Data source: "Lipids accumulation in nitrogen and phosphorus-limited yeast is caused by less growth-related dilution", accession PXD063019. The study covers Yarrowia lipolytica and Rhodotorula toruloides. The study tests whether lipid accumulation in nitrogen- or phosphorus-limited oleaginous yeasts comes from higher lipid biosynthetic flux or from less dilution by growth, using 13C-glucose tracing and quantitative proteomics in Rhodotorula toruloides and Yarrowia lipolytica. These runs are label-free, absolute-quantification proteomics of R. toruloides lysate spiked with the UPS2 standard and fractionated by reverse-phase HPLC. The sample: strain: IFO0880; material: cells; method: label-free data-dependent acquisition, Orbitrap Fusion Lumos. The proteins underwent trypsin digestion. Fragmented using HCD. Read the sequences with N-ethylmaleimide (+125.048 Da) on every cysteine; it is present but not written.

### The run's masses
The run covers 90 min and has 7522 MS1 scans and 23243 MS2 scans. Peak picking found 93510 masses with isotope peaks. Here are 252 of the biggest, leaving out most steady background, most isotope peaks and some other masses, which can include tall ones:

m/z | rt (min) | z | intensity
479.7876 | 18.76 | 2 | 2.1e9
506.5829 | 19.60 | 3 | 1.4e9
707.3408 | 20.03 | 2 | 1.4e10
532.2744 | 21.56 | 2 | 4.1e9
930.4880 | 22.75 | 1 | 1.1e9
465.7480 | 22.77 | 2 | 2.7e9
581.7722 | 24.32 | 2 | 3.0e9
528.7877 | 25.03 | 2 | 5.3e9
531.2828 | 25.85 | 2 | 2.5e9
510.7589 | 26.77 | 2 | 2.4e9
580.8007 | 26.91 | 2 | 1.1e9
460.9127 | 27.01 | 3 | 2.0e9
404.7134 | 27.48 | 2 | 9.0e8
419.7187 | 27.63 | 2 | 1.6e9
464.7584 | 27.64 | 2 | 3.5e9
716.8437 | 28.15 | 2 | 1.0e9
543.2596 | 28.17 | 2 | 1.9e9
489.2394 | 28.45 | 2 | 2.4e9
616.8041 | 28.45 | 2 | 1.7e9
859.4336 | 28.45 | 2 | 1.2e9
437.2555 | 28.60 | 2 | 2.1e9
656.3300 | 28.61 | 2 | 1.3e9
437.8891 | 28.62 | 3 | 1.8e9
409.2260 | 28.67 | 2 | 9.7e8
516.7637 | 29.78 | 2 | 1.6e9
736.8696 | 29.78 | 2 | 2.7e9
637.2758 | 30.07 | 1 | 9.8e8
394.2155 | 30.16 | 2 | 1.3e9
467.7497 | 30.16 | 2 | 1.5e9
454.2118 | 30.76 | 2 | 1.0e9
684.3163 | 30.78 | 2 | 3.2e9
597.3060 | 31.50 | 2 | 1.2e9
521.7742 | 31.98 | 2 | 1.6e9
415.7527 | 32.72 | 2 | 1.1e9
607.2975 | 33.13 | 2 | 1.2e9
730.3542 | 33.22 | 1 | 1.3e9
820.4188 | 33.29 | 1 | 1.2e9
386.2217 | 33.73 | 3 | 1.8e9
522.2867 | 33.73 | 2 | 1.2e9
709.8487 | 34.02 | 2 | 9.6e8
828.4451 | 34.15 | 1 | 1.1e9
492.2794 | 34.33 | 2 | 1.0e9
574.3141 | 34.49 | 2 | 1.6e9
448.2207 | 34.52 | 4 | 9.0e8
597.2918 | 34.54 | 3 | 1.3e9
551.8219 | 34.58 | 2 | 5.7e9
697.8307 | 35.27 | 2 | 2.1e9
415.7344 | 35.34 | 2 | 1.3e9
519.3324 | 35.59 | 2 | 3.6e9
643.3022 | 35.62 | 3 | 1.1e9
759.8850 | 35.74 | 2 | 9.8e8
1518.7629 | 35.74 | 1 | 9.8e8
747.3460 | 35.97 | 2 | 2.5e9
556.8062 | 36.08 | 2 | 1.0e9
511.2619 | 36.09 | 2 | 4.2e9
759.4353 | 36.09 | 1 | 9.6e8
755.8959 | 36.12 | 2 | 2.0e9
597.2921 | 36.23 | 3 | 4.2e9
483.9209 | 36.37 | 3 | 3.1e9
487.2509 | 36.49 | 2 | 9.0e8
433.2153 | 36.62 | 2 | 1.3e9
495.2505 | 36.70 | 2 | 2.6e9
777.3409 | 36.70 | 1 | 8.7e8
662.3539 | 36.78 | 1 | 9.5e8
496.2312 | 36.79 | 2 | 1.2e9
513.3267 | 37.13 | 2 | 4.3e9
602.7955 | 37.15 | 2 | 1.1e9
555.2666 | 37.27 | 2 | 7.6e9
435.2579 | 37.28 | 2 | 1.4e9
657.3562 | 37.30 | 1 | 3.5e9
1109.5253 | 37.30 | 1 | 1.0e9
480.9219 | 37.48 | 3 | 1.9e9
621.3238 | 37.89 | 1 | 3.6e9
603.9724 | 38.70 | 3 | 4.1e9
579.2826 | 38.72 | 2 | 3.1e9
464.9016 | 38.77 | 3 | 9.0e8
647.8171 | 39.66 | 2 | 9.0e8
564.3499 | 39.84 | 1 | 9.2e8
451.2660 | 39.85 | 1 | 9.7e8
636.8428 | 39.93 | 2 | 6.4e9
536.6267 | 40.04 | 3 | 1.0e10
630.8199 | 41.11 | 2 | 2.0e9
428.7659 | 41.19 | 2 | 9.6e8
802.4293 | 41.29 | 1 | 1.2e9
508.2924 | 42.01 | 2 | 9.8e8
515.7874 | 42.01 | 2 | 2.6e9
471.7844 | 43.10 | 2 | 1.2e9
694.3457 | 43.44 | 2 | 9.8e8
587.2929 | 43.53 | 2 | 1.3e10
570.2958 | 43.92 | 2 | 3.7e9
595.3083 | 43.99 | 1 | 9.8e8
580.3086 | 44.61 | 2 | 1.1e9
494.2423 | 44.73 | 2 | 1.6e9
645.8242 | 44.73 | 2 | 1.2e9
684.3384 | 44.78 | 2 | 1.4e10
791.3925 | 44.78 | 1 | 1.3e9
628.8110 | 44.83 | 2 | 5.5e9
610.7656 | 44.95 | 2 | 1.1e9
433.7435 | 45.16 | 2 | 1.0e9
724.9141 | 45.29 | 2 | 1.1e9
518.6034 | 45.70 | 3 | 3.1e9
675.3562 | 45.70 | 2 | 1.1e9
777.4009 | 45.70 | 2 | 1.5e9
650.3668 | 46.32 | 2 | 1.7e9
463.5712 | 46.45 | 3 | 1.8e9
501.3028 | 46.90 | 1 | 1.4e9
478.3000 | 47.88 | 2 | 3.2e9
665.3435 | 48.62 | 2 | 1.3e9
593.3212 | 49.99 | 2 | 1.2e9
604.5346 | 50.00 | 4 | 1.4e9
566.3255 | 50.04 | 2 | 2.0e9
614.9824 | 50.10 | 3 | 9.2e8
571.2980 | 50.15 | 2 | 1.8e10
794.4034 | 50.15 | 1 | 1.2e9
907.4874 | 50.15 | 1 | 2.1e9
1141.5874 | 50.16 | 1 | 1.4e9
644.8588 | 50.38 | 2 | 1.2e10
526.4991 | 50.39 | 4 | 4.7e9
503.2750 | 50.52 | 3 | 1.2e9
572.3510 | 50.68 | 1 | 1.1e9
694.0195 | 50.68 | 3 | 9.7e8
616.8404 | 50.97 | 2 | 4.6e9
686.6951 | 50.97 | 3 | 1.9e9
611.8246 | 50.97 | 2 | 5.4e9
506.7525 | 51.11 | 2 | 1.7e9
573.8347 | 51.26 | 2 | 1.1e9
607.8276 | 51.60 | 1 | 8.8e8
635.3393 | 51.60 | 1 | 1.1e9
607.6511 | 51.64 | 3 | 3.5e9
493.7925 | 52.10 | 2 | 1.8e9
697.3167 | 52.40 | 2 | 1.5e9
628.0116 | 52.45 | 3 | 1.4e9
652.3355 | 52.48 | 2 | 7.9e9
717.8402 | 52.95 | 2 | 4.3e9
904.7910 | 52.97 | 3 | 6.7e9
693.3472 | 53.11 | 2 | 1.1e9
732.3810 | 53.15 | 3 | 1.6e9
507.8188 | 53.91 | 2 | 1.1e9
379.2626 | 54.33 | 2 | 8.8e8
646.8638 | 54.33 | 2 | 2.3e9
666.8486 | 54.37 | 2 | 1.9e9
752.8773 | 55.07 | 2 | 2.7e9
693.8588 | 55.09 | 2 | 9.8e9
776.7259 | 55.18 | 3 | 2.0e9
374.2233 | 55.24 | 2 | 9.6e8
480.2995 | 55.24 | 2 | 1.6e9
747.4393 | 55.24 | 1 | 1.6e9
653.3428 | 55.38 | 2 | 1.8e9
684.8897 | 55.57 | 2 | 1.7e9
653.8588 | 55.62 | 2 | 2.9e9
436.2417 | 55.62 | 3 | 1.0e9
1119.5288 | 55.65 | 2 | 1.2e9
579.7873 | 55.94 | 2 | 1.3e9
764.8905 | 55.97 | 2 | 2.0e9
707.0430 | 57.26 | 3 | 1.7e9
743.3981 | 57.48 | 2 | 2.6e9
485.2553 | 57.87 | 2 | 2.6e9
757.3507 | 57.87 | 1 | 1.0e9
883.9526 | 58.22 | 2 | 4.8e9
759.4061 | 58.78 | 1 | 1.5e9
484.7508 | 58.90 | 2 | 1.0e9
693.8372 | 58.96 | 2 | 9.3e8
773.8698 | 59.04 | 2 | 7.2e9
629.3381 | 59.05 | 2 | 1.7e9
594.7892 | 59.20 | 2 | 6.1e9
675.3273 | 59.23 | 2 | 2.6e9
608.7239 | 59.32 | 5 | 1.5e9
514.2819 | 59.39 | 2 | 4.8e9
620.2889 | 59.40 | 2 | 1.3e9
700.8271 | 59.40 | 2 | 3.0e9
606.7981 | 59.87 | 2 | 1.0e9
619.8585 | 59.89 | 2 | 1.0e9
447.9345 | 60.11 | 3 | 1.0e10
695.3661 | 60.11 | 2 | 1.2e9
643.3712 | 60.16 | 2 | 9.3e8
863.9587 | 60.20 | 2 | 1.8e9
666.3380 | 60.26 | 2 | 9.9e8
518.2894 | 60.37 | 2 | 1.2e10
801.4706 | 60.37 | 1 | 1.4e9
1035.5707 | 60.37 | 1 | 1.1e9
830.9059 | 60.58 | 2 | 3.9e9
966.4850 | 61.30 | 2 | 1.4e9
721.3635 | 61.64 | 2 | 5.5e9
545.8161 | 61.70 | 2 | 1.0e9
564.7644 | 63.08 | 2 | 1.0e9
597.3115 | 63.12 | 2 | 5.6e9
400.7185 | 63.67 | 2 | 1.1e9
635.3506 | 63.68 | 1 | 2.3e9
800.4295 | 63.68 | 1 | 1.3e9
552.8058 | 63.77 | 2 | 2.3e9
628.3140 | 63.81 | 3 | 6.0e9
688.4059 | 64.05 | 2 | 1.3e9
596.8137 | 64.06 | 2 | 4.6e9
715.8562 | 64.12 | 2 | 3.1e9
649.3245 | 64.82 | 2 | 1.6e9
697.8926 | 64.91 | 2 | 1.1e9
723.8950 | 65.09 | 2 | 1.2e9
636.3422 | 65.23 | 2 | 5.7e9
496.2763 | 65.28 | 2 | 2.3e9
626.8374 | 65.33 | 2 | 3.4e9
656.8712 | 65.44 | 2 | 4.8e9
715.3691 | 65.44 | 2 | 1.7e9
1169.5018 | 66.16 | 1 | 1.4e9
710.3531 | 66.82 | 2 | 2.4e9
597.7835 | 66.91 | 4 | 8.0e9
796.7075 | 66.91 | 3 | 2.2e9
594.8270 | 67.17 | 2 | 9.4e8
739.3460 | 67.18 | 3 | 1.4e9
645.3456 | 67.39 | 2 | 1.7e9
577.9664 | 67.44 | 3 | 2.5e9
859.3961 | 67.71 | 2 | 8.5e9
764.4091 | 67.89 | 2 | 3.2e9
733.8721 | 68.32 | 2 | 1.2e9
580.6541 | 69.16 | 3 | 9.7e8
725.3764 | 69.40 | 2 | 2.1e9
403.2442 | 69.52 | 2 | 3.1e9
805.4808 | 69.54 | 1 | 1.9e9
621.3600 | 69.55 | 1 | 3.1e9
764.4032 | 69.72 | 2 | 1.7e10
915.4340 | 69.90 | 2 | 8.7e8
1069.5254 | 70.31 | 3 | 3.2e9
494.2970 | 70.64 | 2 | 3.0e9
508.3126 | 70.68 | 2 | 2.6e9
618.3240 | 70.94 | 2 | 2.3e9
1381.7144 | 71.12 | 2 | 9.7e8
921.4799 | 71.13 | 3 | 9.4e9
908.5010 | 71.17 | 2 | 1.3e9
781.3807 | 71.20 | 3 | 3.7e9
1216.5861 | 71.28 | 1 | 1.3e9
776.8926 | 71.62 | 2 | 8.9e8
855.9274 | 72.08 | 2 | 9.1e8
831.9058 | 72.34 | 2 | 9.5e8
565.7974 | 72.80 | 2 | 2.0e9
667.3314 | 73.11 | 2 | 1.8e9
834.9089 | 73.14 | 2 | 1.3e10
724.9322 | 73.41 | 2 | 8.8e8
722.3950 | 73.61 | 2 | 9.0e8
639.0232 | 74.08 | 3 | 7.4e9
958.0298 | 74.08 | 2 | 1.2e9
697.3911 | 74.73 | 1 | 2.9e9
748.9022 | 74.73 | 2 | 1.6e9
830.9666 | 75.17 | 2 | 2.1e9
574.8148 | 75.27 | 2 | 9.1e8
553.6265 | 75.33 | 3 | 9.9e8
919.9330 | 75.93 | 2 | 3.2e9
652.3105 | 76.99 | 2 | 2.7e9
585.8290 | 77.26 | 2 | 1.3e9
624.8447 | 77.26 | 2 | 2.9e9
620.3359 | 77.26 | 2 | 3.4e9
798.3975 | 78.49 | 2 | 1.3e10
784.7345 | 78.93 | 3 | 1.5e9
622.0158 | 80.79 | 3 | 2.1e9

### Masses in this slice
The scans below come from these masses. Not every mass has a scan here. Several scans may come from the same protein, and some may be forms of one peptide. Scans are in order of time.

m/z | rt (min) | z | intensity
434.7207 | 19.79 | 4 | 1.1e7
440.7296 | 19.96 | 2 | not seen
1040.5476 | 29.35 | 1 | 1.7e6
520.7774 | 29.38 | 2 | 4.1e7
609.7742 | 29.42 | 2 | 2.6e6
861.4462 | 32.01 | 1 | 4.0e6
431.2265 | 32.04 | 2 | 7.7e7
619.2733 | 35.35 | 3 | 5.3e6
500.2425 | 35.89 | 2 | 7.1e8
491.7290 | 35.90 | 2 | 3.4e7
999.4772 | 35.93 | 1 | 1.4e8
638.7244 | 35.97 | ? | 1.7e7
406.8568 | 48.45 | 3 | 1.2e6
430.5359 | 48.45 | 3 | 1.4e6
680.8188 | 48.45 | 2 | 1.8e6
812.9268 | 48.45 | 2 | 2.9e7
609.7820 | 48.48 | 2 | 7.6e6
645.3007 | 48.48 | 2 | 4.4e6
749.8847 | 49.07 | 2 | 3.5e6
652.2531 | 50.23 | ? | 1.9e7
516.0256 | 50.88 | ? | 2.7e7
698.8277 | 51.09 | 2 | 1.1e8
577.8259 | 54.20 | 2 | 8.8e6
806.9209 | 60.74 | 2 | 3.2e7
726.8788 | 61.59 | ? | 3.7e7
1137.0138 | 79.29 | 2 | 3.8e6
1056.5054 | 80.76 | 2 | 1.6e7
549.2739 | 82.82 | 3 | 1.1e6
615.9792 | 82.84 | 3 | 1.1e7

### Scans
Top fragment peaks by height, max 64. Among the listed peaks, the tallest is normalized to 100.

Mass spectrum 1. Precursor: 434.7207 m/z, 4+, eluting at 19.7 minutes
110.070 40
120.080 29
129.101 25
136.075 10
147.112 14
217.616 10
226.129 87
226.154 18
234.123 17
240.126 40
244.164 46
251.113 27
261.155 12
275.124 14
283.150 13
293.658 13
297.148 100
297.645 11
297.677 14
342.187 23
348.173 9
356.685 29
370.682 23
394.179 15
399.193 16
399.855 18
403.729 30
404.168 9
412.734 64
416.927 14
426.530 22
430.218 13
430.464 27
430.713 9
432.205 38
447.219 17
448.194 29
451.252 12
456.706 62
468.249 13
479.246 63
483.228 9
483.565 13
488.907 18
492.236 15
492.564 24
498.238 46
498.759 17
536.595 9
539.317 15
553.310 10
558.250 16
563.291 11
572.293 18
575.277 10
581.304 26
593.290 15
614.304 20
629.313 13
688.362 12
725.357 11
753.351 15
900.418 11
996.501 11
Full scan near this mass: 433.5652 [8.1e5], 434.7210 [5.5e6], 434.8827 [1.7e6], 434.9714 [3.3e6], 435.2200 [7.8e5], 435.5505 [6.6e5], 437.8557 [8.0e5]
Marked peaks: 110.070 is Imm-H; 120.080 is Imm-F; 129.101 is y_1-H2O; 147.112 is y_1; 226.154 is y_2-H2O; 240.126 is b_4 2+; 244.164 is y_2; 261.155 is y_5-H2O 2+; 297.148 is b_5 2+; 342.187 is b_3; 370.682 is b_6 2+; 399.193 is b_7 2+; 399.855 is b_10 3+; 403.729 is y_7-H2O 2+; 412.734 is y_7 2+; 430.218 is precursor-H2O 4+; 430.464 is precursor-NH3 4+; 430.713 is precursor-NH3 4+ 13C; 432.205 is b_11 3+; 448.194 is b_8-NH3 2+; 451.252 is a_4; 456.706 is b_8 2+; 479.246 is b_4; 498.238 is b_13 3+; 498.759 is y_9 2+; 539.317 is y_5; 563.291 is y_10-H2O 2+; 572.293 is y_10 2+; 575.277 is b_5-H2O; 593.290 is b_5; 629.313 is y_11 2+; 996.501 is y_9
Peptide matches:
* RQGHNFGDERPPTPK	99%
From: Class E vacuolar protein-sorting machinery protein HSE1 (FGENESH: predicted gene_1.808, A0A0K3C8K1)

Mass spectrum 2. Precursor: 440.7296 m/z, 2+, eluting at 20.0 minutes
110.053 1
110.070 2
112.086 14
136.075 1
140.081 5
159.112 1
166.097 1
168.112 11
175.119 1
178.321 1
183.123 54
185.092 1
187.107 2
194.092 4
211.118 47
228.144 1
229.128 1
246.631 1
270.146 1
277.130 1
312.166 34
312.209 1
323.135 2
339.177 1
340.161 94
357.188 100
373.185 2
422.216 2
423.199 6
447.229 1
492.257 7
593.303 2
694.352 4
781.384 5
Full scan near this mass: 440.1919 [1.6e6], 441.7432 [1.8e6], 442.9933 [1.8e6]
Marked peaks: 112.086 is Imm-R-NH3; 136.075 is Imm-Y; 159.112 is a_2; 175.119 is y_1; 187.107 is b_2; 246.631 is y_4 2+; 270.146 is b_3-H2O; 492.257 is y_4; 593.303 is y_5; 694.352 is y_6; 781.384 is y_7
Peptide matches:
* VSTTPYGR	90%
From: FGENESH: predicted gene_15.96 protein (FGENESH: predicted gene_15.96, A0A0K3CMR6)

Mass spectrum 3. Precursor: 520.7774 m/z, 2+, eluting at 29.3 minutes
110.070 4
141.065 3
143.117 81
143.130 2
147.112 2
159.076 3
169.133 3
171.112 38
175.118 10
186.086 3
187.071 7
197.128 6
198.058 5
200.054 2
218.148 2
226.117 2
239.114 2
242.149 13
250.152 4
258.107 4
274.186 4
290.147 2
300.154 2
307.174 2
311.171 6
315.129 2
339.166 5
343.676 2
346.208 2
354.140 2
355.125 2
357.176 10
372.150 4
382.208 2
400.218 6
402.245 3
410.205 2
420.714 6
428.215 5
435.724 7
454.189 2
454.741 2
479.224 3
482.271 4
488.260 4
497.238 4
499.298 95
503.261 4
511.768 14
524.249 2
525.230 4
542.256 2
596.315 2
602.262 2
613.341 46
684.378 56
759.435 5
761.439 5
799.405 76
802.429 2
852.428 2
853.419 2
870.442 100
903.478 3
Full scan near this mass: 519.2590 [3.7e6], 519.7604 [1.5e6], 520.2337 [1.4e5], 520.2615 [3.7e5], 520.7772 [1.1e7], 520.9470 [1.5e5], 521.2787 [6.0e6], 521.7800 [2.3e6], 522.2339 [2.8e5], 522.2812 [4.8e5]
Marked peaks: 143.117 is a_2; 159.076 is internal-AD-CO; 171.112 is b_2; 175.118 is y_1; 186.086 is internal-AN; 187.071 is internal-AD; 226.117 is internal-PQ; 242.149 is b_3; 258.107 is internal-ADA; 274.186 is y_2; 300.154 is internal-LAD; 307.174 is y_5 2+; 339.166 is b_4-H2O; 357.176 is b_4; 372.150 is internal-ADAN; 400.218 is a_5; 402.245 is y_3; 410.205 is b_5-H2O; 428.215 is b_5; 435.724 is y_8 2+; 482.271 is y_4-NH3; 499.298 is y_4; 511.768 is precursor-H2O 2+; 524.249 is b_6-H2O; 525.230 is b_6-NH3; 542.256 is b_6; 596.315 is y_5-NH3; 613.341 is y_5; 684.378 is y_6; 799.405 is y_7; 852.428 is y_8-H2O; 853.419 is y_8-NH3; 870.442 is y_8
Peptide matches:
* GLADANPQVR	99%
From: BY PROTMAP: gi|647397490|emb|CDR40527.1| RHTO0S05e04566g1_1 [Rhodosporidium toruloides] (FGENESH: predicted gene_6.354, A0A0K3CK21)

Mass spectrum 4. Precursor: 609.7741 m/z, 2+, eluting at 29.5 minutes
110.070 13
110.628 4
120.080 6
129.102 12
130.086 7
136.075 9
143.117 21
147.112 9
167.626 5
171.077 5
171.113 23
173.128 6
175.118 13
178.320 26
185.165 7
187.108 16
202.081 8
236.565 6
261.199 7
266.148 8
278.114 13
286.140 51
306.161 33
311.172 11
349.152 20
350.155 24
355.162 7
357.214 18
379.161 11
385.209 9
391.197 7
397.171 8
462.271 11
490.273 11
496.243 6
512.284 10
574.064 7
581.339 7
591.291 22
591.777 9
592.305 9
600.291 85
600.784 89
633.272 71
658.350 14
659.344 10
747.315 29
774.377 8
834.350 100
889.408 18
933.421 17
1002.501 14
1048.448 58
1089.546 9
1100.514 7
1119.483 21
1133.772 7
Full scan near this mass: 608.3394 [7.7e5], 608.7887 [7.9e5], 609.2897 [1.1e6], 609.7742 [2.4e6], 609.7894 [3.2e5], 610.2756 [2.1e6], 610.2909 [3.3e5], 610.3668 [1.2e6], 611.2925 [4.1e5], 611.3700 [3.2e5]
Marked peaks: 143.117 is a_2; 171.113 is b_2; 175.118 is y_1; 187.108 is internal-VS; 286.140 is b_3; 306.161 is y_2; 357.214 is a_4; 385.209 is b_4; 600.784 is precursor-H2O 2+; 633.272 is y_5; 747.315 is y_6; 834.350 is y_7; 933.421 is y_8; 1048.448 is y_9; 1119.483 is y_10
Peptide matches:
* VADVSNPDDMR	99%
From: Short-chain dehydrogenase (FGENESH: predicted gene_3.544, A0A0K3CC86)

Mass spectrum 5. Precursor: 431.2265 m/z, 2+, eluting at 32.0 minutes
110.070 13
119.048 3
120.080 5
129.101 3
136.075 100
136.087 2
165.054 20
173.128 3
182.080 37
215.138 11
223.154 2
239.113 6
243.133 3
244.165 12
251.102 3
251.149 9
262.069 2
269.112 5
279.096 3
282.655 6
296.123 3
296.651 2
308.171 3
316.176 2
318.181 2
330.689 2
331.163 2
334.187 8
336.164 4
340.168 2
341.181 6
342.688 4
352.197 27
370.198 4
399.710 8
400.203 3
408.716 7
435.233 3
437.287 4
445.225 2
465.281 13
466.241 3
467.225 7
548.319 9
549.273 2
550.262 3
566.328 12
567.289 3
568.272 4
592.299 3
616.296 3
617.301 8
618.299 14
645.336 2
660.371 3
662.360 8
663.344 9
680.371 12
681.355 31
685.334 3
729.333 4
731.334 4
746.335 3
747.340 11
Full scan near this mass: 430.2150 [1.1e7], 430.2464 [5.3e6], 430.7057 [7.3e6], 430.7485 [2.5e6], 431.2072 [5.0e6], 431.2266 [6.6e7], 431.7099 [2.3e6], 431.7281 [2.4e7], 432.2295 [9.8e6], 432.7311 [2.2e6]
Marked peaks: 110.070 is Imm-H; 136.075 is Imm-Y; 182.080 is y_1; 215.138 is b_2; 223.154 is internal-HL-CO; 239.113 is internal-TH; 251.149 is internal-HL; 279.096 is y_2-NH3; 296.123 is y_2; 334.187 is b_3-H2O; 352.197 is b_3; 437.287 is a_4; 465.281 is b_4; 466.241 is internal-HLTN; 548.319 is b_5-H2O; 566.328 is b_5; 662.360 is b_6-H2O; 663.344 is b_6-NH3; 680.371 is b_6; 731.334 is y_6-NH3
Peptide matches:
* LTHLTNY	95%
From: BY PROTMAP: gi|472583183|gb|EMS20837.1| mitochondrial import receptor subunit TOM40 [Rhodosporidium toruloides NP11] gi|647397407|emb|CDR40390.1| RHTO0S05e02762g1_1 [Rhodosporidium toruloides] (FGENESH: predicted gene_6.424, A0A0K3CK86)

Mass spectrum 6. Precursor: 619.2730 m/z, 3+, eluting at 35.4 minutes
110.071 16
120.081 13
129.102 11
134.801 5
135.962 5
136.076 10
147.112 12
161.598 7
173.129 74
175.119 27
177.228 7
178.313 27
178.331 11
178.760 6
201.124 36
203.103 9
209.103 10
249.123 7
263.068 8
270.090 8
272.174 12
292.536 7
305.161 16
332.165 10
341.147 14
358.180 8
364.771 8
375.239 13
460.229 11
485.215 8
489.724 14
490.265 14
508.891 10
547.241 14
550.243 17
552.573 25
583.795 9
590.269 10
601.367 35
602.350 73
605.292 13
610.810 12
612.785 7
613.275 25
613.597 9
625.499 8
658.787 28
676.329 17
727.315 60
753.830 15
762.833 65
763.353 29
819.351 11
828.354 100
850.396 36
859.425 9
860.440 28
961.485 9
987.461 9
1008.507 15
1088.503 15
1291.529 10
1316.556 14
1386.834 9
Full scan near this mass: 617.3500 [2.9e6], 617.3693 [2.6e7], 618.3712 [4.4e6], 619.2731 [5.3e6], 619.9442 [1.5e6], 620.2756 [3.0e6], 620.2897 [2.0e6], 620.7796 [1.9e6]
Marked peaks: 110.071 is Imm-H; 173.129 is a_2; 175.119 is y_1; 201.124 is b_2; 209.103 is internal-AH; 332.165 is b_3; 375.239 is y_3; 490.265 is y_4; 508.891 is y_13 3+; 547.241 is b_9 2+; 552.573 is y_14 3+; 590.269 is y_15 3+; 605.292 is y_5; 613.275 is precursor-H2O 3+; 613.597 is precursor-NH3 3+; 658.787 is y_11 2+; 676.329 is y_6; 727.315 is y_12 2+; 753.830 is y_13-H2O 2+; 762.833 is y_13 2+; 763.353 is y_7; 819.351 is y_14-H2O 2+; 828.354 is y_14 2+; 850.396 is y_8; 987.461 is y_9; 1088.503 is y_10; 1316.556 is y_11
Peptide matches:
* SLMAHCTHSSADDLSR	99%
From: BY PROTMAP: gi|472582158|gb|EMS19854.1| guanine deaminase [Rhodosporidium toruloides NP11] gi|647399740|emb|CDR44723.1| RHTO0S09e07998g1_1 [Rhodosporidium toruloides] (FGENESH: predicted gene_11.15, A0A0K3CL24)

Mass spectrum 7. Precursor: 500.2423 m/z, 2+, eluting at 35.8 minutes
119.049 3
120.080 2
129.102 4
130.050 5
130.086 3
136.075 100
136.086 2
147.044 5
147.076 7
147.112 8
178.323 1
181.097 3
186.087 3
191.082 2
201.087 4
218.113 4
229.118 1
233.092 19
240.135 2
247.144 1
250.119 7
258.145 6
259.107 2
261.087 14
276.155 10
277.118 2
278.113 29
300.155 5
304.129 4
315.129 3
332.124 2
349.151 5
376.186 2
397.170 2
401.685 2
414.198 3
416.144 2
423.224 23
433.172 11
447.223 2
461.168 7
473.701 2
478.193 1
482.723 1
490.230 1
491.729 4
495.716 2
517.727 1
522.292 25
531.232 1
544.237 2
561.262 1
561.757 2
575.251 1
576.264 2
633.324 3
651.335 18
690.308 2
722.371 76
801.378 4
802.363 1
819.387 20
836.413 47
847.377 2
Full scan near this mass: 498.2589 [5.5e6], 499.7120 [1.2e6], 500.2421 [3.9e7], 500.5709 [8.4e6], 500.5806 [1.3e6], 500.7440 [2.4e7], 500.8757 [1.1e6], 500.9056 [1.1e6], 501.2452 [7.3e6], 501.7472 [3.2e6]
Marked peaks: 120.080 is Imm-F; 129.102 is y_1-H2O; 130.086 is y_1-NH3; 136.075 is Imm-Y; 147.112 is y_1; 186.087 is internal-NA; 201.087 is internal-AE; 229.118 is internal-EV; 247.144 is internal-VF; 250.119 is a_2; 258.145 is y_2-H2O; 259.107 is internal-FE-H2O; 261.087 is b_2-NH3; 276.155 is y_2; 277.118 is internal-FE; 278.113 is b_2; 300.155 is internal-AEV; 315.129 is internal-NAE; 332.124 is b_3-NH3; 349.151 is b_3; 376.186 is internal-EVF; 414.198 is internal-NAEV; 423.224 is y_3; 447.223 is internal-AEVF; 461.168 is b_4-NH3; 478.193 is b_4; 491.729 is precursor-NH3 2+; 522.292 is y_4; 633.324 is y_5-H2O; 651.335 is y_5; 722.371 is y_6; 819.387 is y_7-NH3; 836.413 is y_7
Peptide matches:
* YNAEVFEK	99%
From: Ribosomal protein S2, flavodoxin-like domain-containing protein (AAT19DRAFT_12319, A0A2T0AFW5)

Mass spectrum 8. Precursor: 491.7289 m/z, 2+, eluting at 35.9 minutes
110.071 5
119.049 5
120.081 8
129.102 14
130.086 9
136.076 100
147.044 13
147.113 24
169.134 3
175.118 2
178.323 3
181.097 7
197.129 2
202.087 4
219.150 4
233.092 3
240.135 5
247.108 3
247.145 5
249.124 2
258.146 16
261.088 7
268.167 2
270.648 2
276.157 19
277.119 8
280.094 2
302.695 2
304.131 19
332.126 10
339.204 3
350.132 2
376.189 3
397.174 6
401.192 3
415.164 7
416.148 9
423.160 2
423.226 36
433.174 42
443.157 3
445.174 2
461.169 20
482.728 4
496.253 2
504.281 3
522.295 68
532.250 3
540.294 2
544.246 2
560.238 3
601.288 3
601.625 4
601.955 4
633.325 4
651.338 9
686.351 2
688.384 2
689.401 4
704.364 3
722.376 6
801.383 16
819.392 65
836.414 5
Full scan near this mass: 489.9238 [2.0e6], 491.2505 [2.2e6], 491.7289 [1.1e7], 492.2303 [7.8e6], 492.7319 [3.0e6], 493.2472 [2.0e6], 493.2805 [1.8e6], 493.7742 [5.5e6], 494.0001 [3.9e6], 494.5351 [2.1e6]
Relative to scan 7, the neutral mass is about 17.03 Da lighter. Shared peaks include that scan's y_1, y_2, y_3, y_4, y_5 and y_6. Moved by the same mass: that scan's b_2 to 261.088, b_3 to 332.126, b_4 to 461.169, y_7 to 819.392.
Marked peaks: 120.081 is Imm-F; 129.102 is y_1-H2O; 130.086 is y_1-NH3; 136.076 is Imm-Y; 147.113 is y_1; 219.150 is internal-VF-CO; 233.092 is a_2; 247.145 is internal-VF; 249.124 is internal-FE-CO; 258.146 is y_2-H2O; 261.088 is b_2; 276.157 is y_2; 277.119 is internal-FE; 304.131 is a_3; 332.126 is b_3; 376.189 is internal-EVF; 397.174 is internal-N(-nh3)AEV; 401.192 is y_7-H2O 2+; 423.226 is y_3; 433.174 is a_4; 443.157 is b_4-H2O; 461.169 is b_4; 482.728 is precursor-H2O 2+; 504.281 is y_4-H2O; 522.295 is y_4; 560.238 is b_5; 633.325 is y_5-H2O; 651.338 is y_5; 704.364 is y_6-H2O; 722.376 is y_6; 801.383 is y_7-H2O; 819.392 is y_7
Peptide matches:
* YN(-nh3)AEVFEK	75%
* something else	25%
From: Ribosomal protein S2, flavodoxin-like domain-containing protein (AAT19DRAFT_12319, A0A2T0AFW5), if the peptide is right

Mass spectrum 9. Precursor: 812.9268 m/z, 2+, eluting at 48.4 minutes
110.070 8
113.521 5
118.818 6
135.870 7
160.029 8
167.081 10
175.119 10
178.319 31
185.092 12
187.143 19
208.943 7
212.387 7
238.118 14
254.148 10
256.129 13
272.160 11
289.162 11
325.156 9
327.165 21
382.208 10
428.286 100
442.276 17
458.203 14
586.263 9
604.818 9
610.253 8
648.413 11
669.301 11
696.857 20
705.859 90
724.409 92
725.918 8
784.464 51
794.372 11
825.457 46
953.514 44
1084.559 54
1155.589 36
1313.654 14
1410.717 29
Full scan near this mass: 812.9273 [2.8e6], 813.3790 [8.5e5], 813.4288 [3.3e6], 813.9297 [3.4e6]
Marked peaks: 167.081 is internal-PS-H2O; 175.119 is y_1; 185.092 is internal-PS; 187.143 is a_2; 238.118 is internal-PSA-H2O; 256.129 is internal-PSA; 327.165 is internal-QTP; 382.208 is internal-NPAV; 442.276 is y_4; 458.203 is internal-MQTP; 586.263 is internal-PSAAMQ; 604.818 is y_12-H2O 2+; 696.857 is y_14-H2O 2+; 705.859 is y_14 2+; 724.409 is y_7; 825.457 is y_8; 953.514 is y_9; 1084.559 is y_10; 1155.589 is y_11; 1313.654 is y_13; 1410.717 is y_14
Peptide matches:
* TLPSAAMQTPANPAVR	99%
From: BY PROTMAP: gi|647397490|emb|CDR40527.1| RHTO0S05e04566g1_1 [Rhodosporidium toruloides] (FGENESH: predicted gene_6.354, A0A0K3CK21)

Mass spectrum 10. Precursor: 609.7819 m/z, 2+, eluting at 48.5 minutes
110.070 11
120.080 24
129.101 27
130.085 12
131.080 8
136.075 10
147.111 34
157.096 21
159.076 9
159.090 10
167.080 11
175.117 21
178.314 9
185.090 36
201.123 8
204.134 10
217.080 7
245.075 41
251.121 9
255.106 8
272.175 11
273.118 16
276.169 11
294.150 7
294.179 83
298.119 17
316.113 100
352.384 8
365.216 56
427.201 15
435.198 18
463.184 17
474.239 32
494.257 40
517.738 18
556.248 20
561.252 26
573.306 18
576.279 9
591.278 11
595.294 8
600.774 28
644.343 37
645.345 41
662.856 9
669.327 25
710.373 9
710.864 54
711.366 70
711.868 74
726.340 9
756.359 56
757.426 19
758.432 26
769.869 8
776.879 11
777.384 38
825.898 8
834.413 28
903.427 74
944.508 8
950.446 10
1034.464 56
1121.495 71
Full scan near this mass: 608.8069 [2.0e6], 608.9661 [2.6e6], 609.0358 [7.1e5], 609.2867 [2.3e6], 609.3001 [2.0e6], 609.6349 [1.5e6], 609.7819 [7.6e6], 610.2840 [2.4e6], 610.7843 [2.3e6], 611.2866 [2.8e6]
Marked peaks: 110.070 is Imm-H; 120.080 is Imm-F; 157.096 is a_2; 167.080 is b_2-H2O; 175.117 is y_1; 185.090 is b_2; 273.118 is y_2-NH3; 298.119 is b_3-H2O; 427.201 is y_3; 517.738 is y_8 2+; 556.248 is y_4; 561.252 is y_9 2+; 600.774 is precursor-H2O 2+; 669.327 is y_5; 756.359 is y_6; 903.427 is y_7; 1034.464 is y_8; 1121.495 is y_9
Peptide matches:
* PSMFSLEHDR	99%
From: BY PROTMAP: gi|472583183|gb|EMS20837.1| mitochondrial import receptor subunit TOM40 [Rhodosporidium toruloides NP11] gi|647397407|emb|CDR40390.1| RHTO0S05e02762g1_1 [Rhodosporidium toruloides] (FGENESH: predicted gene_6.424, A0A0K3CK86)

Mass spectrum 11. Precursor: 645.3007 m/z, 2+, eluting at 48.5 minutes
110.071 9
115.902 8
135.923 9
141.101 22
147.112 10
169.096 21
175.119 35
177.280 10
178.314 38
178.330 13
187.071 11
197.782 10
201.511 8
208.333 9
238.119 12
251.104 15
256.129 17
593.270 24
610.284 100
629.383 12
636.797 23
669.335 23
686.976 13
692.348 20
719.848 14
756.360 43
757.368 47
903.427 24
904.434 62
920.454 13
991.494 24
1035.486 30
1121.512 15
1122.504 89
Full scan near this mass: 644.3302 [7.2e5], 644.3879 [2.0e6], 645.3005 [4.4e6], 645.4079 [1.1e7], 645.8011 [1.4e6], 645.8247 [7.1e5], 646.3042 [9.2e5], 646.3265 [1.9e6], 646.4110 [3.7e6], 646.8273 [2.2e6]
Against scan 10, this peptide measures about 71.04 Da heavier. The two peak together, so the shorter may have broken off the longer in the ion source. Shared peaks include that scan's y_1, y_5, y_6, y_7 and y_9. Shifted by that mass: that scan's b_2 to 256.129 (b_3 here).
Marked peaks: 110.071 is Imm-H; 141.101 is a_2; 169.096 is b_2; 175.119 is y_1; 238.119 is b_3-H2O; 256.129 is b_3; 636.797 is precursor-NH3 2+; 669.335 is y_5; 756.360 is y_6; 903.427 is y_7; 1121.512 is y_9
Peptide matches:
* APSMFSLEHDR	99%
From: BY PROTMAP: gi|472583183|gb|EMS20837.1| mitochondrial import receptor subunit TOM40 [Rhodosporidium toruloides NP11] gi|647397407|emb|CDR40390.1| RHTO0S05e02762g1_1 [Rhodosporidium toruloides] (FGENESH: predicted gene_6.424, A0A0K3CK86)

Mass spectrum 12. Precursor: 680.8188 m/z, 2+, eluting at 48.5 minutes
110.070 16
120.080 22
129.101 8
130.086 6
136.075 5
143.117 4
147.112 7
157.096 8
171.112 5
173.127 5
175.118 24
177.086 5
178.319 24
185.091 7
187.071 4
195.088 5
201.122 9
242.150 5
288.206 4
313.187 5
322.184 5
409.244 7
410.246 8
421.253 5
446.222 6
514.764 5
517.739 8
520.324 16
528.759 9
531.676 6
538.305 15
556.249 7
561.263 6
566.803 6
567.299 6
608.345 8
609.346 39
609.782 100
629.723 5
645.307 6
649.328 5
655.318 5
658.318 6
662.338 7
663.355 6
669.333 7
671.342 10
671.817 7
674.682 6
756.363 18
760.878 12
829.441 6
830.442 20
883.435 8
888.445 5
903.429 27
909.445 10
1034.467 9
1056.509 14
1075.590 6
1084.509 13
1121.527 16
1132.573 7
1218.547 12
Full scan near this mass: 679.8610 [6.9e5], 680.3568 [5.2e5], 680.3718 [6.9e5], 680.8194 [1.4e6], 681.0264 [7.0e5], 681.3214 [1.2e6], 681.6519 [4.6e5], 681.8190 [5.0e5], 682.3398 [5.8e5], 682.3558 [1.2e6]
Relative to scan 11, this peptide measures about 71.04 Da heavier. Recurring here: scan 11's y_1, y_5, y_6 and y_7.
Marked peaks: 110.070 is Imm-H; 120.080 is Imm-F; 175.118 is y_1; 517.739 is y_8 2+; 556.249 is y_4; 561.263 is y_9 2+; 609.782 is y_10 2+; 645.307 is y_11 2+; 669.333 is y_5; 671.817 is precursor-H2O 2+; 756.363 is y_6; 903.429 is y_7; 1034.467 is y_8; 1218.547 is y_10
Peptide matches:
* AAPSMFSLEHDR	99%
From: BY PROTMAP: gi|472583183|gb|EMS20837.1| mitochondrial import receptor subunit TOM40 [Rhodosporidium toruloides NP11] gi|647397407|emb|CDR40390.1| RHTO0S05e02762g1_1 [Rhodosporidium toruloides] (FGENESH: predicted gene_6.424, A0A0K3CK86)

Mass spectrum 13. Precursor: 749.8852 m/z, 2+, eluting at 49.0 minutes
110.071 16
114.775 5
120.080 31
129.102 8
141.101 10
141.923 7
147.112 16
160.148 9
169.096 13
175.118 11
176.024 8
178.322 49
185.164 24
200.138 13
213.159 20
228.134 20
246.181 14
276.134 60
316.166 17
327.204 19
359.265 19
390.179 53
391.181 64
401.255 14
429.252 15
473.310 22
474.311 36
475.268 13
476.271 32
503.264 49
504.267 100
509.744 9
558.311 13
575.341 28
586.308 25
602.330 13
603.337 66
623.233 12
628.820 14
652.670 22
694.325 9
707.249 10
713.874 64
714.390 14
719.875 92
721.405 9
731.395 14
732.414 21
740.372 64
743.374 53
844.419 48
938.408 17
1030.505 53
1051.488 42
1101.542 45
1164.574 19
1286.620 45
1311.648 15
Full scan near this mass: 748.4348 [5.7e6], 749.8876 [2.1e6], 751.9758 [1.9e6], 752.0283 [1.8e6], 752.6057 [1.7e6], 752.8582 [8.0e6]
Marked peaks: 175.118 is y_1; 185.164 is a_2; 213.159 is b_2; 743.374 is y_6; 844.419 is y_7; 1030.505 is y_8; 1101.542 is y_9; 1286.620 is y_11
Peptide matches:
* LVGQAWTPNEEVR	95%
From: Proteophosphoglycan 5 (AAT19DRAFT_14333, A0A2T0ABD3)

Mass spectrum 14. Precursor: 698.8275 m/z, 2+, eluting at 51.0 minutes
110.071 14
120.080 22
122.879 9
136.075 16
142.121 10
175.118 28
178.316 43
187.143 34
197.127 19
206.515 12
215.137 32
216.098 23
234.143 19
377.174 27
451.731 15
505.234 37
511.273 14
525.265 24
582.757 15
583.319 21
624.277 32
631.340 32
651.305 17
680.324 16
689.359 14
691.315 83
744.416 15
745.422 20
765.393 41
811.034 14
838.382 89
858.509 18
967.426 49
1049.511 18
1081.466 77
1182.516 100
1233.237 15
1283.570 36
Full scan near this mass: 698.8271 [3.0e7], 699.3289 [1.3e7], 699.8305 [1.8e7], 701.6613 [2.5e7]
Marked peaks: 120.080 is Imm-F; 175.118 is y_1; 187.143 is a_2; 197.127 is b_2-H2O; 215.137 is b_2; 216.098 is internal-TN; 377.174 is y_3; 505.234 is y_4; 582.757 is y_9-H2O 2+; 691.315 is y_5; 838.382 is y_6; 967.426 is y_7; 1081.466 is y_8; 1182.516 is y_9; 1283.570 is y_10
Peptide matches:
* ITTNEFWQSDR	99%
From: BY PROTMAP: gi|647397490|emb|CDR40527.1| RHTO0S05e04566g1_1 [Rhodosporidium toruloides] (FGENESH: predicted gene_6.354, A0A0K3CK21)

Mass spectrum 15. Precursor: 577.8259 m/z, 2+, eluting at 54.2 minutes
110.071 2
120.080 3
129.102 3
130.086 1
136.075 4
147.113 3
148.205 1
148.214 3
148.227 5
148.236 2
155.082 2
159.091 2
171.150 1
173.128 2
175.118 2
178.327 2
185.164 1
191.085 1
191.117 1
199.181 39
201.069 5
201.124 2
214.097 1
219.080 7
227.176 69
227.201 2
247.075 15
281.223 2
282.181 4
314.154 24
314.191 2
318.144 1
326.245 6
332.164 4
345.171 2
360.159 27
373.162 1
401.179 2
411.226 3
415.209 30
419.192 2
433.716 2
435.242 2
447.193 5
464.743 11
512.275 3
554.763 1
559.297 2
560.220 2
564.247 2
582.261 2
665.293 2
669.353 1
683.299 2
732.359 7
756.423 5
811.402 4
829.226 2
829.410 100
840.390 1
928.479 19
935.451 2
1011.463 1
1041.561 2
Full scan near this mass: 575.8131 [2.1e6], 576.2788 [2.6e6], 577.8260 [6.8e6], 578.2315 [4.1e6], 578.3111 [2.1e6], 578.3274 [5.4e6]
Marked peaks: 129.102 is y_1-H2O; 130.086 is y_1-NH3; 136.075 is Imm-Y; 147.113 is y_1; 155.082 is internal-PG; 199.181 is a_2; 227.176 is b_2; 318.144 is internal-PGY; 326.245 is b_3; 411.226 is y_3; 415.209 is y_7 2+; 419.192 is internal-PGYT; 464.743 is y_8 2+; 512.275 is y_4; 582.261 is internal-PGYTY; 732.359 is y_6; 811.402 is y_7-H2O; 829.410 is y_7; 928.479 is y_8; 1041.561 is y_9
Peptide matches:
* LLVPGYTYTK	99%
From: Short-chain dehydrogenase (FGENESH: predicted gene_3.544, A0A0K3CC86)

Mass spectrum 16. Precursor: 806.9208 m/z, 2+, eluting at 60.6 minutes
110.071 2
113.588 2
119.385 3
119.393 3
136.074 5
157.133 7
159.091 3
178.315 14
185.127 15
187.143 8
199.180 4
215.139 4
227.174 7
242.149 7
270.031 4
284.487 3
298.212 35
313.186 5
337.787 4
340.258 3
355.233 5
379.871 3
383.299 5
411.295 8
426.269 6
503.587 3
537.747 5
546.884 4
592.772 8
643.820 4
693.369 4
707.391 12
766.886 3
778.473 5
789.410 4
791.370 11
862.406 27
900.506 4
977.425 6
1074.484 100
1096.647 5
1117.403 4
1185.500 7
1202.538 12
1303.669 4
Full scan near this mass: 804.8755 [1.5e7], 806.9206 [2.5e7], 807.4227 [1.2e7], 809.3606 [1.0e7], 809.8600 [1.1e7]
Marked peaks: 157.133 is a_2; 185.127 is b_2; 199.180 is internal-LL-CO; 227.174 is internal-LL; 242.149 is internal-LQ; 298.212 is b_3; 340.258 is internal-LLL; 355.233 is internal-LLQ; 383.299 is a_4; 411.295 is b_4; 537.747 is y_10 2+; 592.772 is y_11-H2O 2+; 791.370 is y_7; 862.406 is y_8; 977.425 is y_9; 1074.484 is y_10; 1202.538 is y_11
Peptide matches:
* ALLLQPDAPETGMTR	99%
From: BY PROTMAP: gi|647397490|emb|CDR40527.1| RHTO0S05e04566g1_1 [Rhodosporidium toruloides] (FGENESH: predicted gene_6.354, A0A0K3CK21)

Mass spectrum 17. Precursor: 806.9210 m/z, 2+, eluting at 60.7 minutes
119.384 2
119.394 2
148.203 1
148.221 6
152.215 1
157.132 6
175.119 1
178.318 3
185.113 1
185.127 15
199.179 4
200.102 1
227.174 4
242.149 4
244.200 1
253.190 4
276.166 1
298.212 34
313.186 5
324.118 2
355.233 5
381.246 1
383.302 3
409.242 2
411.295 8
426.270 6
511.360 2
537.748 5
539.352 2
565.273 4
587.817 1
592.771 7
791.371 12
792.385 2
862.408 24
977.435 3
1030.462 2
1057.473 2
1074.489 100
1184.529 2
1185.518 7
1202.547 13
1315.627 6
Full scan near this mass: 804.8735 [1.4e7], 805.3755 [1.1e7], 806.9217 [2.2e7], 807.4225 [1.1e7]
The same precursor as scan 16 and at about the same time. The peaks in common include scan 16's b_3, b_4, y_7, y_8, y_9, y_10, y_10 2+ and y_11.
Marked peaks: 157.132 is a_2; 175.119 is y_1; 185.127 is b_2; 199.179 is internal-LL-CO; 227.174 is internal-LL; 242.149 is internal-LQ; 276.166 is y_2; 298.212 is b_3; 355.233 is internal-LLQ; 383.302 is a_4; 411.295 is b_4; 511.360 is a_5; 537.748 is y_10 2+; 539.352 is b_5; 565.273 is y_5; 592.771 is y_11-H2O 2+; 791.371 is y_7; 862.408 is y_8; 977.435 is y_9; 1057.473 is y_10-NH3; 1074.489 is y_10; 1184.529 is y_11-H2O; 1185.518 is y_11-NH3; 1202.547 is y_11; 1315.627 is y_12
Peptide matches:
* ALLLQPDAPETGMTR	99%
From: BY PROTMAP: gi|647397490|emb|CDR40527.1| RHTO0S05e04566g1_1 [Rhodosporidium toruloides] (FGENESH: predicted gene_6.354, A0A0K3CK21)

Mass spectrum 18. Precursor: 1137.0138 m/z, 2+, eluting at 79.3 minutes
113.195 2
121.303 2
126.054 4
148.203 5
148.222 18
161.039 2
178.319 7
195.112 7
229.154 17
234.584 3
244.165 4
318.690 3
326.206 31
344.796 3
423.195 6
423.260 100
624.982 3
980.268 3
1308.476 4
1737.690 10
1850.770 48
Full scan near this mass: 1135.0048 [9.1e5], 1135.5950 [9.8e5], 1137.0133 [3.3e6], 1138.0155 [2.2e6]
Marked peaks: 195.112 is internal-PP; 229.154 is y_2; 326.206 is y_3; 423.260 is y_4; 1737.690 is b_17; 1850.770 is b_18
Peptide matches:
* SSEDAMAYAMNHSAEAAIPPPL	60%
* something else	40%
From: BY PROTMAP: gi|472583183|gb|EMS20837.1| mitochondrial import receptor subunit TOM40 [Rhodosporidium toruloides NP11] gi|647397407|emb|CDR40390.1| RHTO0S05e02762g1_1 [Rhodosporidium toruloides] (FGENESH: predicted gene_6.424, A0A0K3CK86), if the peptide is right

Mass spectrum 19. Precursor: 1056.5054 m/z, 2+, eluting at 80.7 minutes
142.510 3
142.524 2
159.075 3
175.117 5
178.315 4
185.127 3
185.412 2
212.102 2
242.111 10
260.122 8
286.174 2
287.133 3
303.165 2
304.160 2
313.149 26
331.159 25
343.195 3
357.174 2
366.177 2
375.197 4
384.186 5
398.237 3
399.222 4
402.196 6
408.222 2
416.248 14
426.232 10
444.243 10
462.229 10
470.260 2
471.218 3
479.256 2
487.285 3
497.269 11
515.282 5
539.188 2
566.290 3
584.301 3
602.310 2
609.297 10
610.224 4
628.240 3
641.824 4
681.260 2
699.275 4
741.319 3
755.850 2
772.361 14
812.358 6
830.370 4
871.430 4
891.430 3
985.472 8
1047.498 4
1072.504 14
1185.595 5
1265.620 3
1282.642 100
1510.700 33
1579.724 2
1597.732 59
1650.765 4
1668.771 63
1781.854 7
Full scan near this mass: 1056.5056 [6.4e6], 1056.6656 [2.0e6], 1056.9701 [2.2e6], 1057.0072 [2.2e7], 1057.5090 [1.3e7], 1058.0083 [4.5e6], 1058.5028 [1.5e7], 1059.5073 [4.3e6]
Marked peaks: 159.075 is b_2; 175.117 is y_1; 185.127 is internal-AI; 242.111 is b_3-H2O; 260.122 is b_3; 286.174 is internal-TAI; 287.133 is y_2-NH3; 303.165 is a_4; 304.160 is y_2; 313.149 is b_4-H2O; 331.159 is b_4; 343.195 is internal-GTAI; 375.197 is y_3; 416.248 is a_5; 426.232 is b_5-H2O; 444.243 is b_5; 462.229 is y_4; 487.285 is a_6; 497.269 is b_6-H2O; 515.282 is b_6; 584.301 is b_7-H2O; 602.310 is b_7; 609.297 is y_5; 641.824 is y_11 2+; 755.850 is y_12 2+; 772.361 is y_6; 812.358 is b_8-H2O; 830.370 is b_8; 871.430 is y_7; 891.430 is y_15 2+; 985.472 is y_8; 1047.498 is precursor-H2O 2+; 1072.504 is y_9; 1185.595 is y_10; 1265.620 is y_11-NH3; 1282.642 is y_11; 1510.700 is y_12; 1579.724 is y_13-H2O; 1597.732 is y_13; 1650.765 is b_15; 1668.771 is y_14; 1781.854 is y_15
Peptide matches:
* TGTAIASCPLSNVYFSAER	99%
From: BY PROTMAP: gi|472582158|gb|EMS19854.1| guanine deaminase [Rhodosporidium toruloides NP11] gi|647399740|emb|CDR44723.1| RHTO0S09e07998g1_1 [Rhodosporidium toruloides] (FGENESH: predicted gene_11.15, A0A0K3CL24)

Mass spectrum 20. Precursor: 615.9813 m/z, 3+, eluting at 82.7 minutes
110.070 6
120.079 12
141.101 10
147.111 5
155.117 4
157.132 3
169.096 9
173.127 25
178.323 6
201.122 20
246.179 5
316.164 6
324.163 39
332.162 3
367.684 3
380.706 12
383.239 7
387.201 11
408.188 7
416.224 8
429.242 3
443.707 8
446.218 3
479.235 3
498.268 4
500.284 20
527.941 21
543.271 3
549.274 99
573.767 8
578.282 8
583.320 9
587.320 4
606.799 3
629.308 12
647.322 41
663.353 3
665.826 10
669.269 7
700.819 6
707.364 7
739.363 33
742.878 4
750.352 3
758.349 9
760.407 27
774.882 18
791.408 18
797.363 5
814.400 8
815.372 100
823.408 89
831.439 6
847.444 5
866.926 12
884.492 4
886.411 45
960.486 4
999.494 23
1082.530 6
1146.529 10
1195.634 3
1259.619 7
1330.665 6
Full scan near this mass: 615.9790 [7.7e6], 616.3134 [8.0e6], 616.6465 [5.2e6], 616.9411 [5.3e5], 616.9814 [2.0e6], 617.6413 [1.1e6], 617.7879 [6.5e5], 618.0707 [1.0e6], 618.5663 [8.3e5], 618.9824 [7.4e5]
Marked peaks: 110.070 is Imm-H; 120.079 is Imm-F; 141.101 is internal-PA-CO; 147.111 is y_1; 169.096 is internal-PA; 173.127 is a_2; 201.122 is b_2; 246.179 is y_2; 316.164 is internal-PAF; 332.162 is internal-ALM(ox); 383.239 is y_3; 387.201 is internal-PAFA; 408.188 is y_7 2+; 443.707 is y_8 2+; 479.235 is internal-FALM(ox); 498.268 is y_4; 500.284 is internal-PAFAL; 549.274 is y_15 3+; 573.767 is y_10 2+; 578.282 is y_16 3+; 587.320 is b_6; 629.308 is y_5; 647.322 is internal-PAFALM(ox); 665.826 is y_12 2+; 707.364 is y_13-CH4SO 2+; 739.363 is y_13 2+; 742.878 is y_14-CH4SO 2+; 758.349 is y_6; 774.882 is y_14 2+; 791.408 is y_15-CH4SO 2+; 797.363 is y_7-H2O; 814.400 is y_15-H2O 2+; 815.372 is y_7; 823.408 is y_15 2+; 847.444 is b_8; 866.926 is y_16 2+; 886.411 is y_8; 999.494 is y_9; 1082.530 is y_10-CH4SO; 1146.529 is y_10; 1259.619 is y_11; 1330.665 is y_12
Peptide matches:
* LSPAFALM(ox)LAGEMDHVK	99%
From: BY PROTMAP: gi|472583183|gb|EMS20837.1| mitochondrial import receptor subunit TOM40 [Rhodosporidium toruloides NP11] gi|647397407|emb|CDR40390.1| RHTO0S05e02762g1_1 [Rhodosporidium toruloides] (FGENESH: predicted gene_6.424, A0A0K3CK86)

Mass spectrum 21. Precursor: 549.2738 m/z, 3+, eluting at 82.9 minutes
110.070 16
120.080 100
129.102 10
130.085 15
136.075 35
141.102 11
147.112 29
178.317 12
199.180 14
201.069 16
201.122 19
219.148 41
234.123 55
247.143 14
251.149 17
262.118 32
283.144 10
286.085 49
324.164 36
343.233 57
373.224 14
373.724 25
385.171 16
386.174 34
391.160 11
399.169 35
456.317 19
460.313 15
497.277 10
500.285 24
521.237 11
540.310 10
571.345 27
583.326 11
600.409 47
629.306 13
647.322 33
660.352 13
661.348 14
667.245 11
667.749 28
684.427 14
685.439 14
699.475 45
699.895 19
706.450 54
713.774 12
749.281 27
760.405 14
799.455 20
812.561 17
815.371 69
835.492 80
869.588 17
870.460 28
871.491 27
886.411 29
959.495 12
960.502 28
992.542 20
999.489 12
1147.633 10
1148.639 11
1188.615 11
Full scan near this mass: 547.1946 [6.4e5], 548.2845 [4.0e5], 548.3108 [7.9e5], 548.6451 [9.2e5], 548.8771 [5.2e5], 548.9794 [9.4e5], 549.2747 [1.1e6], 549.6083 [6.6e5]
Relative to scan 20, the neutral mass is about 200.12 Da lighter. The two peak together, so the shorter may have broken off the longer in the ion source. The peaks in common include that scan's y_1, y_5, y_7, y_8 and y_9. Shifted by that mass: that scan's b_8 to 647.322 (b_6 here).
Marked peaks: 110.070 is Imm-H; 120.080 is Imm-F; 129.102 is y_1-H2O; 130.085 is y_1-NH3; 141.102 is a_2; 147.112 is y_1; 500.285 is b_5; 583.326 is b_6-CH4SO; 629.306 is y_5; 647.322 is b_6; 760.405 is b_7; 815.371 is y_7; 870.460 is b_9-H2O; 886.411 is y_8; 999.489 is y_9
Peptide matches:
* PAFALM(ox)LAGEMDHVK	85%
* something else	15%
From: BY PROTMAP: gi|472583183|gb|EMS20837.1| mitochondrial import receptor subunit TOM40 [Rhodosporidium toruloides NP11] gi|647397407|emb|CDR40390.1| RHTO0S05e02762g1_1 [Rhodosporidium toruloides] (FGENESH: predicted gene_6.424, A0A0K3CK86)

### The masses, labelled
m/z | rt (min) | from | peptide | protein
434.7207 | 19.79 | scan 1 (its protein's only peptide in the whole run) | RQGHNFGDERPPTPK | Class E vacuolar protein-sorting machinery protein HSE1 (A0A0K3C8K1) (rests on one peptide)
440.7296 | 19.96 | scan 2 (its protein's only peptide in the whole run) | VSTTPYGR | FGENESH: predicted gene_15.96 protein (A0A0K3CMR6) (rests on one peptide)
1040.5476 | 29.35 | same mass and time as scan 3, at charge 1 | GLADANPQVR | BY PROTMAP: gi|647397490|emb|CDR40527.1| RHTO0S05e04566g1_1 [Rhodosporidium toruloides] (A0A0K3CK21)
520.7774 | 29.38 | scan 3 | GLADANPQVR | BY PROTMAP: gi|647397490|emb|CDR40527.1| RHTO0S05e04566g1_1 [Rhodosporidium toruloides] (A0A0K3CK21)
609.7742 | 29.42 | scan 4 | VADVSNPDDMR | Short-chain dehydrogenase (A0A0K3CC86)
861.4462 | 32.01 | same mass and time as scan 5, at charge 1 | LTHLTNY | BY PROTMAP: gi|472583183|gb|EMS20837.1| mitochondrial import receptor subunit TOM40 [Rhodosporidium toruloides NP11] gi|647397407|emb|CDR40390.1| RHTO0S05e02762g1_1 [Rhodosporidium toruloides] (A0A0K3CK86)
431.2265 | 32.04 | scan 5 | LTHLTNY | BY PROTMAP: gi|472583183|gb|EMS20837.1| mitochondrial import receptor subunit TOM40 [Rhodosporidium toruloides NP11] gi|647397407|emb|CDR40390.1| RHTO0S05e02762g1_1 [Rhodosporidium toruloides] (A0A0K3CK86)
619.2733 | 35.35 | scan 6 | SLMAHCTHSSADDLSR | BY PROTMAP: gi|472582158|gb|EMS19854.1| guanine deaminase [Rhodosporidium toruloides NP11] gi|647399740|emb|CDR44723.1| RHTO0S09e07998g1_1 [Rhodosporidium toruloides] (A0A0K3CL24)
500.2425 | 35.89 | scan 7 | YNAEVFEK | Ribosomal protein S2, flavodoxin-like domain-containing protein (A0A2T0AFW5)
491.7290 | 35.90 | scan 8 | YN(-nh3)AEVFEK (uncertain) | Ribosomal protein S2, flavodoxin-like domain-containing protein (A0A2T0AFW5), if the peptide is right
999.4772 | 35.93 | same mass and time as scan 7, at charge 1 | YNAEVFEK | Ribosomal protein S2, flavodoxin-like domain-containing protein (A0A2T0AFW5)
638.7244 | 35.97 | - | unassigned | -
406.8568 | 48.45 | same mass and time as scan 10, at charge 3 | PSMFSLEHDR | BY PROTMAP: gi|472583183|gb|EMS20837.1| mitochondrial import receptor subunit TOM40 [Rhodosporidium toruloides NP11] gi|647397407|emb|CDR40390.1| RHTO0S05e02762g1_1 [Rhodosporidium toruloides] (A0A0K3CK86)
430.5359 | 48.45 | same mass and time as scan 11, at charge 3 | APSMFSLEHDR | BY PROTMAP: gi|472583183|gb|EMS20837.1| mitochondrial import receptor subunit TOM40 [Rhodosporidium toruloides NP11] gi|647397407|emb|CDR40390.1| RHTO0S05e02762g1_1 [Rhodosporidium toruloides] (A0A0K3CK86)
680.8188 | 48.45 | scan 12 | AAPSMFSLEHDR | BY PROTMAP: gi|472583183|gb|EMS20837.1| mitochondrial import receptor subunit TOM40 [Rhodosporidium toruloides NP11] gi|647397407|emb|CDR40390.1| RHTO0S05e02762g1_1 [Rhodosporidium toruloides] (A0A0K3CK86)
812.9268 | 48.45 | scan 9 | TLPSAAMQTPANPAVR | BY PROTMAP: gi|647397490|emb|CDR40527.1| RHTO0S05e04566g1_1 [Rhodosporidium toruloides] (A0A0K3CK21)
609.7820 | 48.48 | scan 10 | PSMFSLEHDR | BY PROTMAP: gi|472583183|gb|EMS20837.1| mitochondrial import receptor subunit TOM40 [Rhodosporidium toruloides NP11] gi|647397407|emb|CDR40390.1| RHTO0S05e02762g1_1 [Rhodosporidium toruloides] (A0A0K3CK86)
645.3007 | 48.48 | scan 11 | APSMFSLEHDR | BY PROTMAP: gi|472583183|gb|EMS20837.1| mitochondrial import receptor subunit TOM40 [Rhodosporidium toruloides NP11] gi|647397407|emb|CDR40390.1| RHTO0S05e02762g1_1 [Rhodosporidium toruloides] (A0A0K3CK86)
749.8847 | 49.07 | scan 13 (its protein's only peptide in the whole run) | LVGQAWTPNEEVR | Proteophosphoglycan 5 (A0A2T0ABD3) (rests on one peptide)
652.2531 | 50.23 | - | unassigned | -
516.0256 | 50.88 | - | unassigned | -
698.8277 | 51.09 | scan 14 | ITTNEFWQSDR | BY PROTMAP: gi|647397490|emb|CDR40527.1| RHTO0S05e04566g1_1 [Rhodosporidium toruloides] (A0A0K3CK21)
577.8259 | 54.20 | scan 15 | LLVPGYTYTK | Short-chain dehydrogenase (A0A0K3CC86)
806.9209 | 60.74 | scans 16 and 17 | ALLLQPDAPETGMTR | BY PROTMAP: gi|647397490|emb|CDR40527.1| RHTO0S05e04566g1_1 [Rhodosporidium toruloides] (A0A0K3CK21)
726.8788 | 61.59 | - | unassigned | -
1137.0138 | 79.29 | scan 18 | SSEDAMAYAMNHSAEAAIPPPL (uncertain) | BY PROTMAP: gi|472583183|gb|EMS20837.1| mitochondrial import receptor subunit TOM40 [Rhodosporidium toruloides NP11] gi|647397407|emb|CDR40390.1| RHTO0S05e02762g1_1 [Rhodosporidium toruloides] (A0A0K3CK86), if the peptide is right
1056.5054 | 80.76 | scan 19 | TGTAIASCPLSNVYFSAER | BY PROTMAP: gi|472582158|gb|EMS19854.1| guanine deaminase [Rhodosporidium toruloides NP11] gi|647399740|emb|CDR44723.1| RHTO0S09e07998g1_1 [Rhodosporidium toruloides] (A0A0K3CL24)
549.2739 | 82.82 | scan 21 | PAFALM(ox)LAGEMDHVK | BY PROTMAP: gi|472583183|gb|EMS20837.1| mitochondrial import receptor subunit TOM40 [Rhodosporidium toruloides NP11] gi|647397407|emb|CDR40390.1| RHTO0S05e02762g1_1 [Rhodosporidium toruloides] (A0A0K3CK86)
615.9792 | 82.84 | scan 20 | LSPAFALM(ox)LAGEMDHVK | BY PROTMAP: gi|472583183|gb|EMS20837.1| mitochondrial import receptor subunit TOM40 [Rhodosporidium toruloides NP11] gi|647397407|emb|CDR40390.1| RHTO0S05e02762g1_1 [Rhodosporidium toruloides] (A0A0K3CK86)

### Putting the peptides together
- Scans 3, 9, 14, 16 and 17: 4 peptides of BY PROTMAP: gi|647397490|emb|CDR40527.1| RHTO0S05e04566g1_1 [Rhodosporidium toruloides] (FGENESH: predicted gene_6.354, A0A0K3CK21). These scans cover residues 537-546, 764-779, 891-901 and 912-926 of its 1106 residues.
- Scans 4 and 15: 2 peptides of Short-chain dehydrogenase (FGENESH: predicted gene_3.544, A0A0K3CC86). These scans cover residues 72-82 and 196-205 of its 299 residues.
- Scans 5, 10, 11, 12, 20 and 21: 6 peptides of BY PROTMAP: gi|472583183|gb|EMS20837.1| mitochondrial import receptor subunit TOM40 [Rhodosporidium toruloides NP11] gi|647397407|emb|CDR40390.1| RHTO0S05e02762g1_1 [Rhodosporidium toruloides] (FGENESH: predicted gene_6.424, A0A0K3CK86). These scans cover residues 65-71, 161-172 and 325-341 of its 376 residues. Scan 18 may belong here too.
- Scans 6 and 19: 2 peptides of BY PROTMAP: gi|472582158|gb|EMS19854.1| guanine deaminase [Rhodosporidium toruloides NP11] gi|647399740|emb|CDR44723.1| RHTO0S09e07998g1_1 [Rhodosporidium toruloides] (FGENESH: predicted gene_11.15, A0A0K3CL24). These scans cover residues 283-298 and 302-320 of its 483 residues.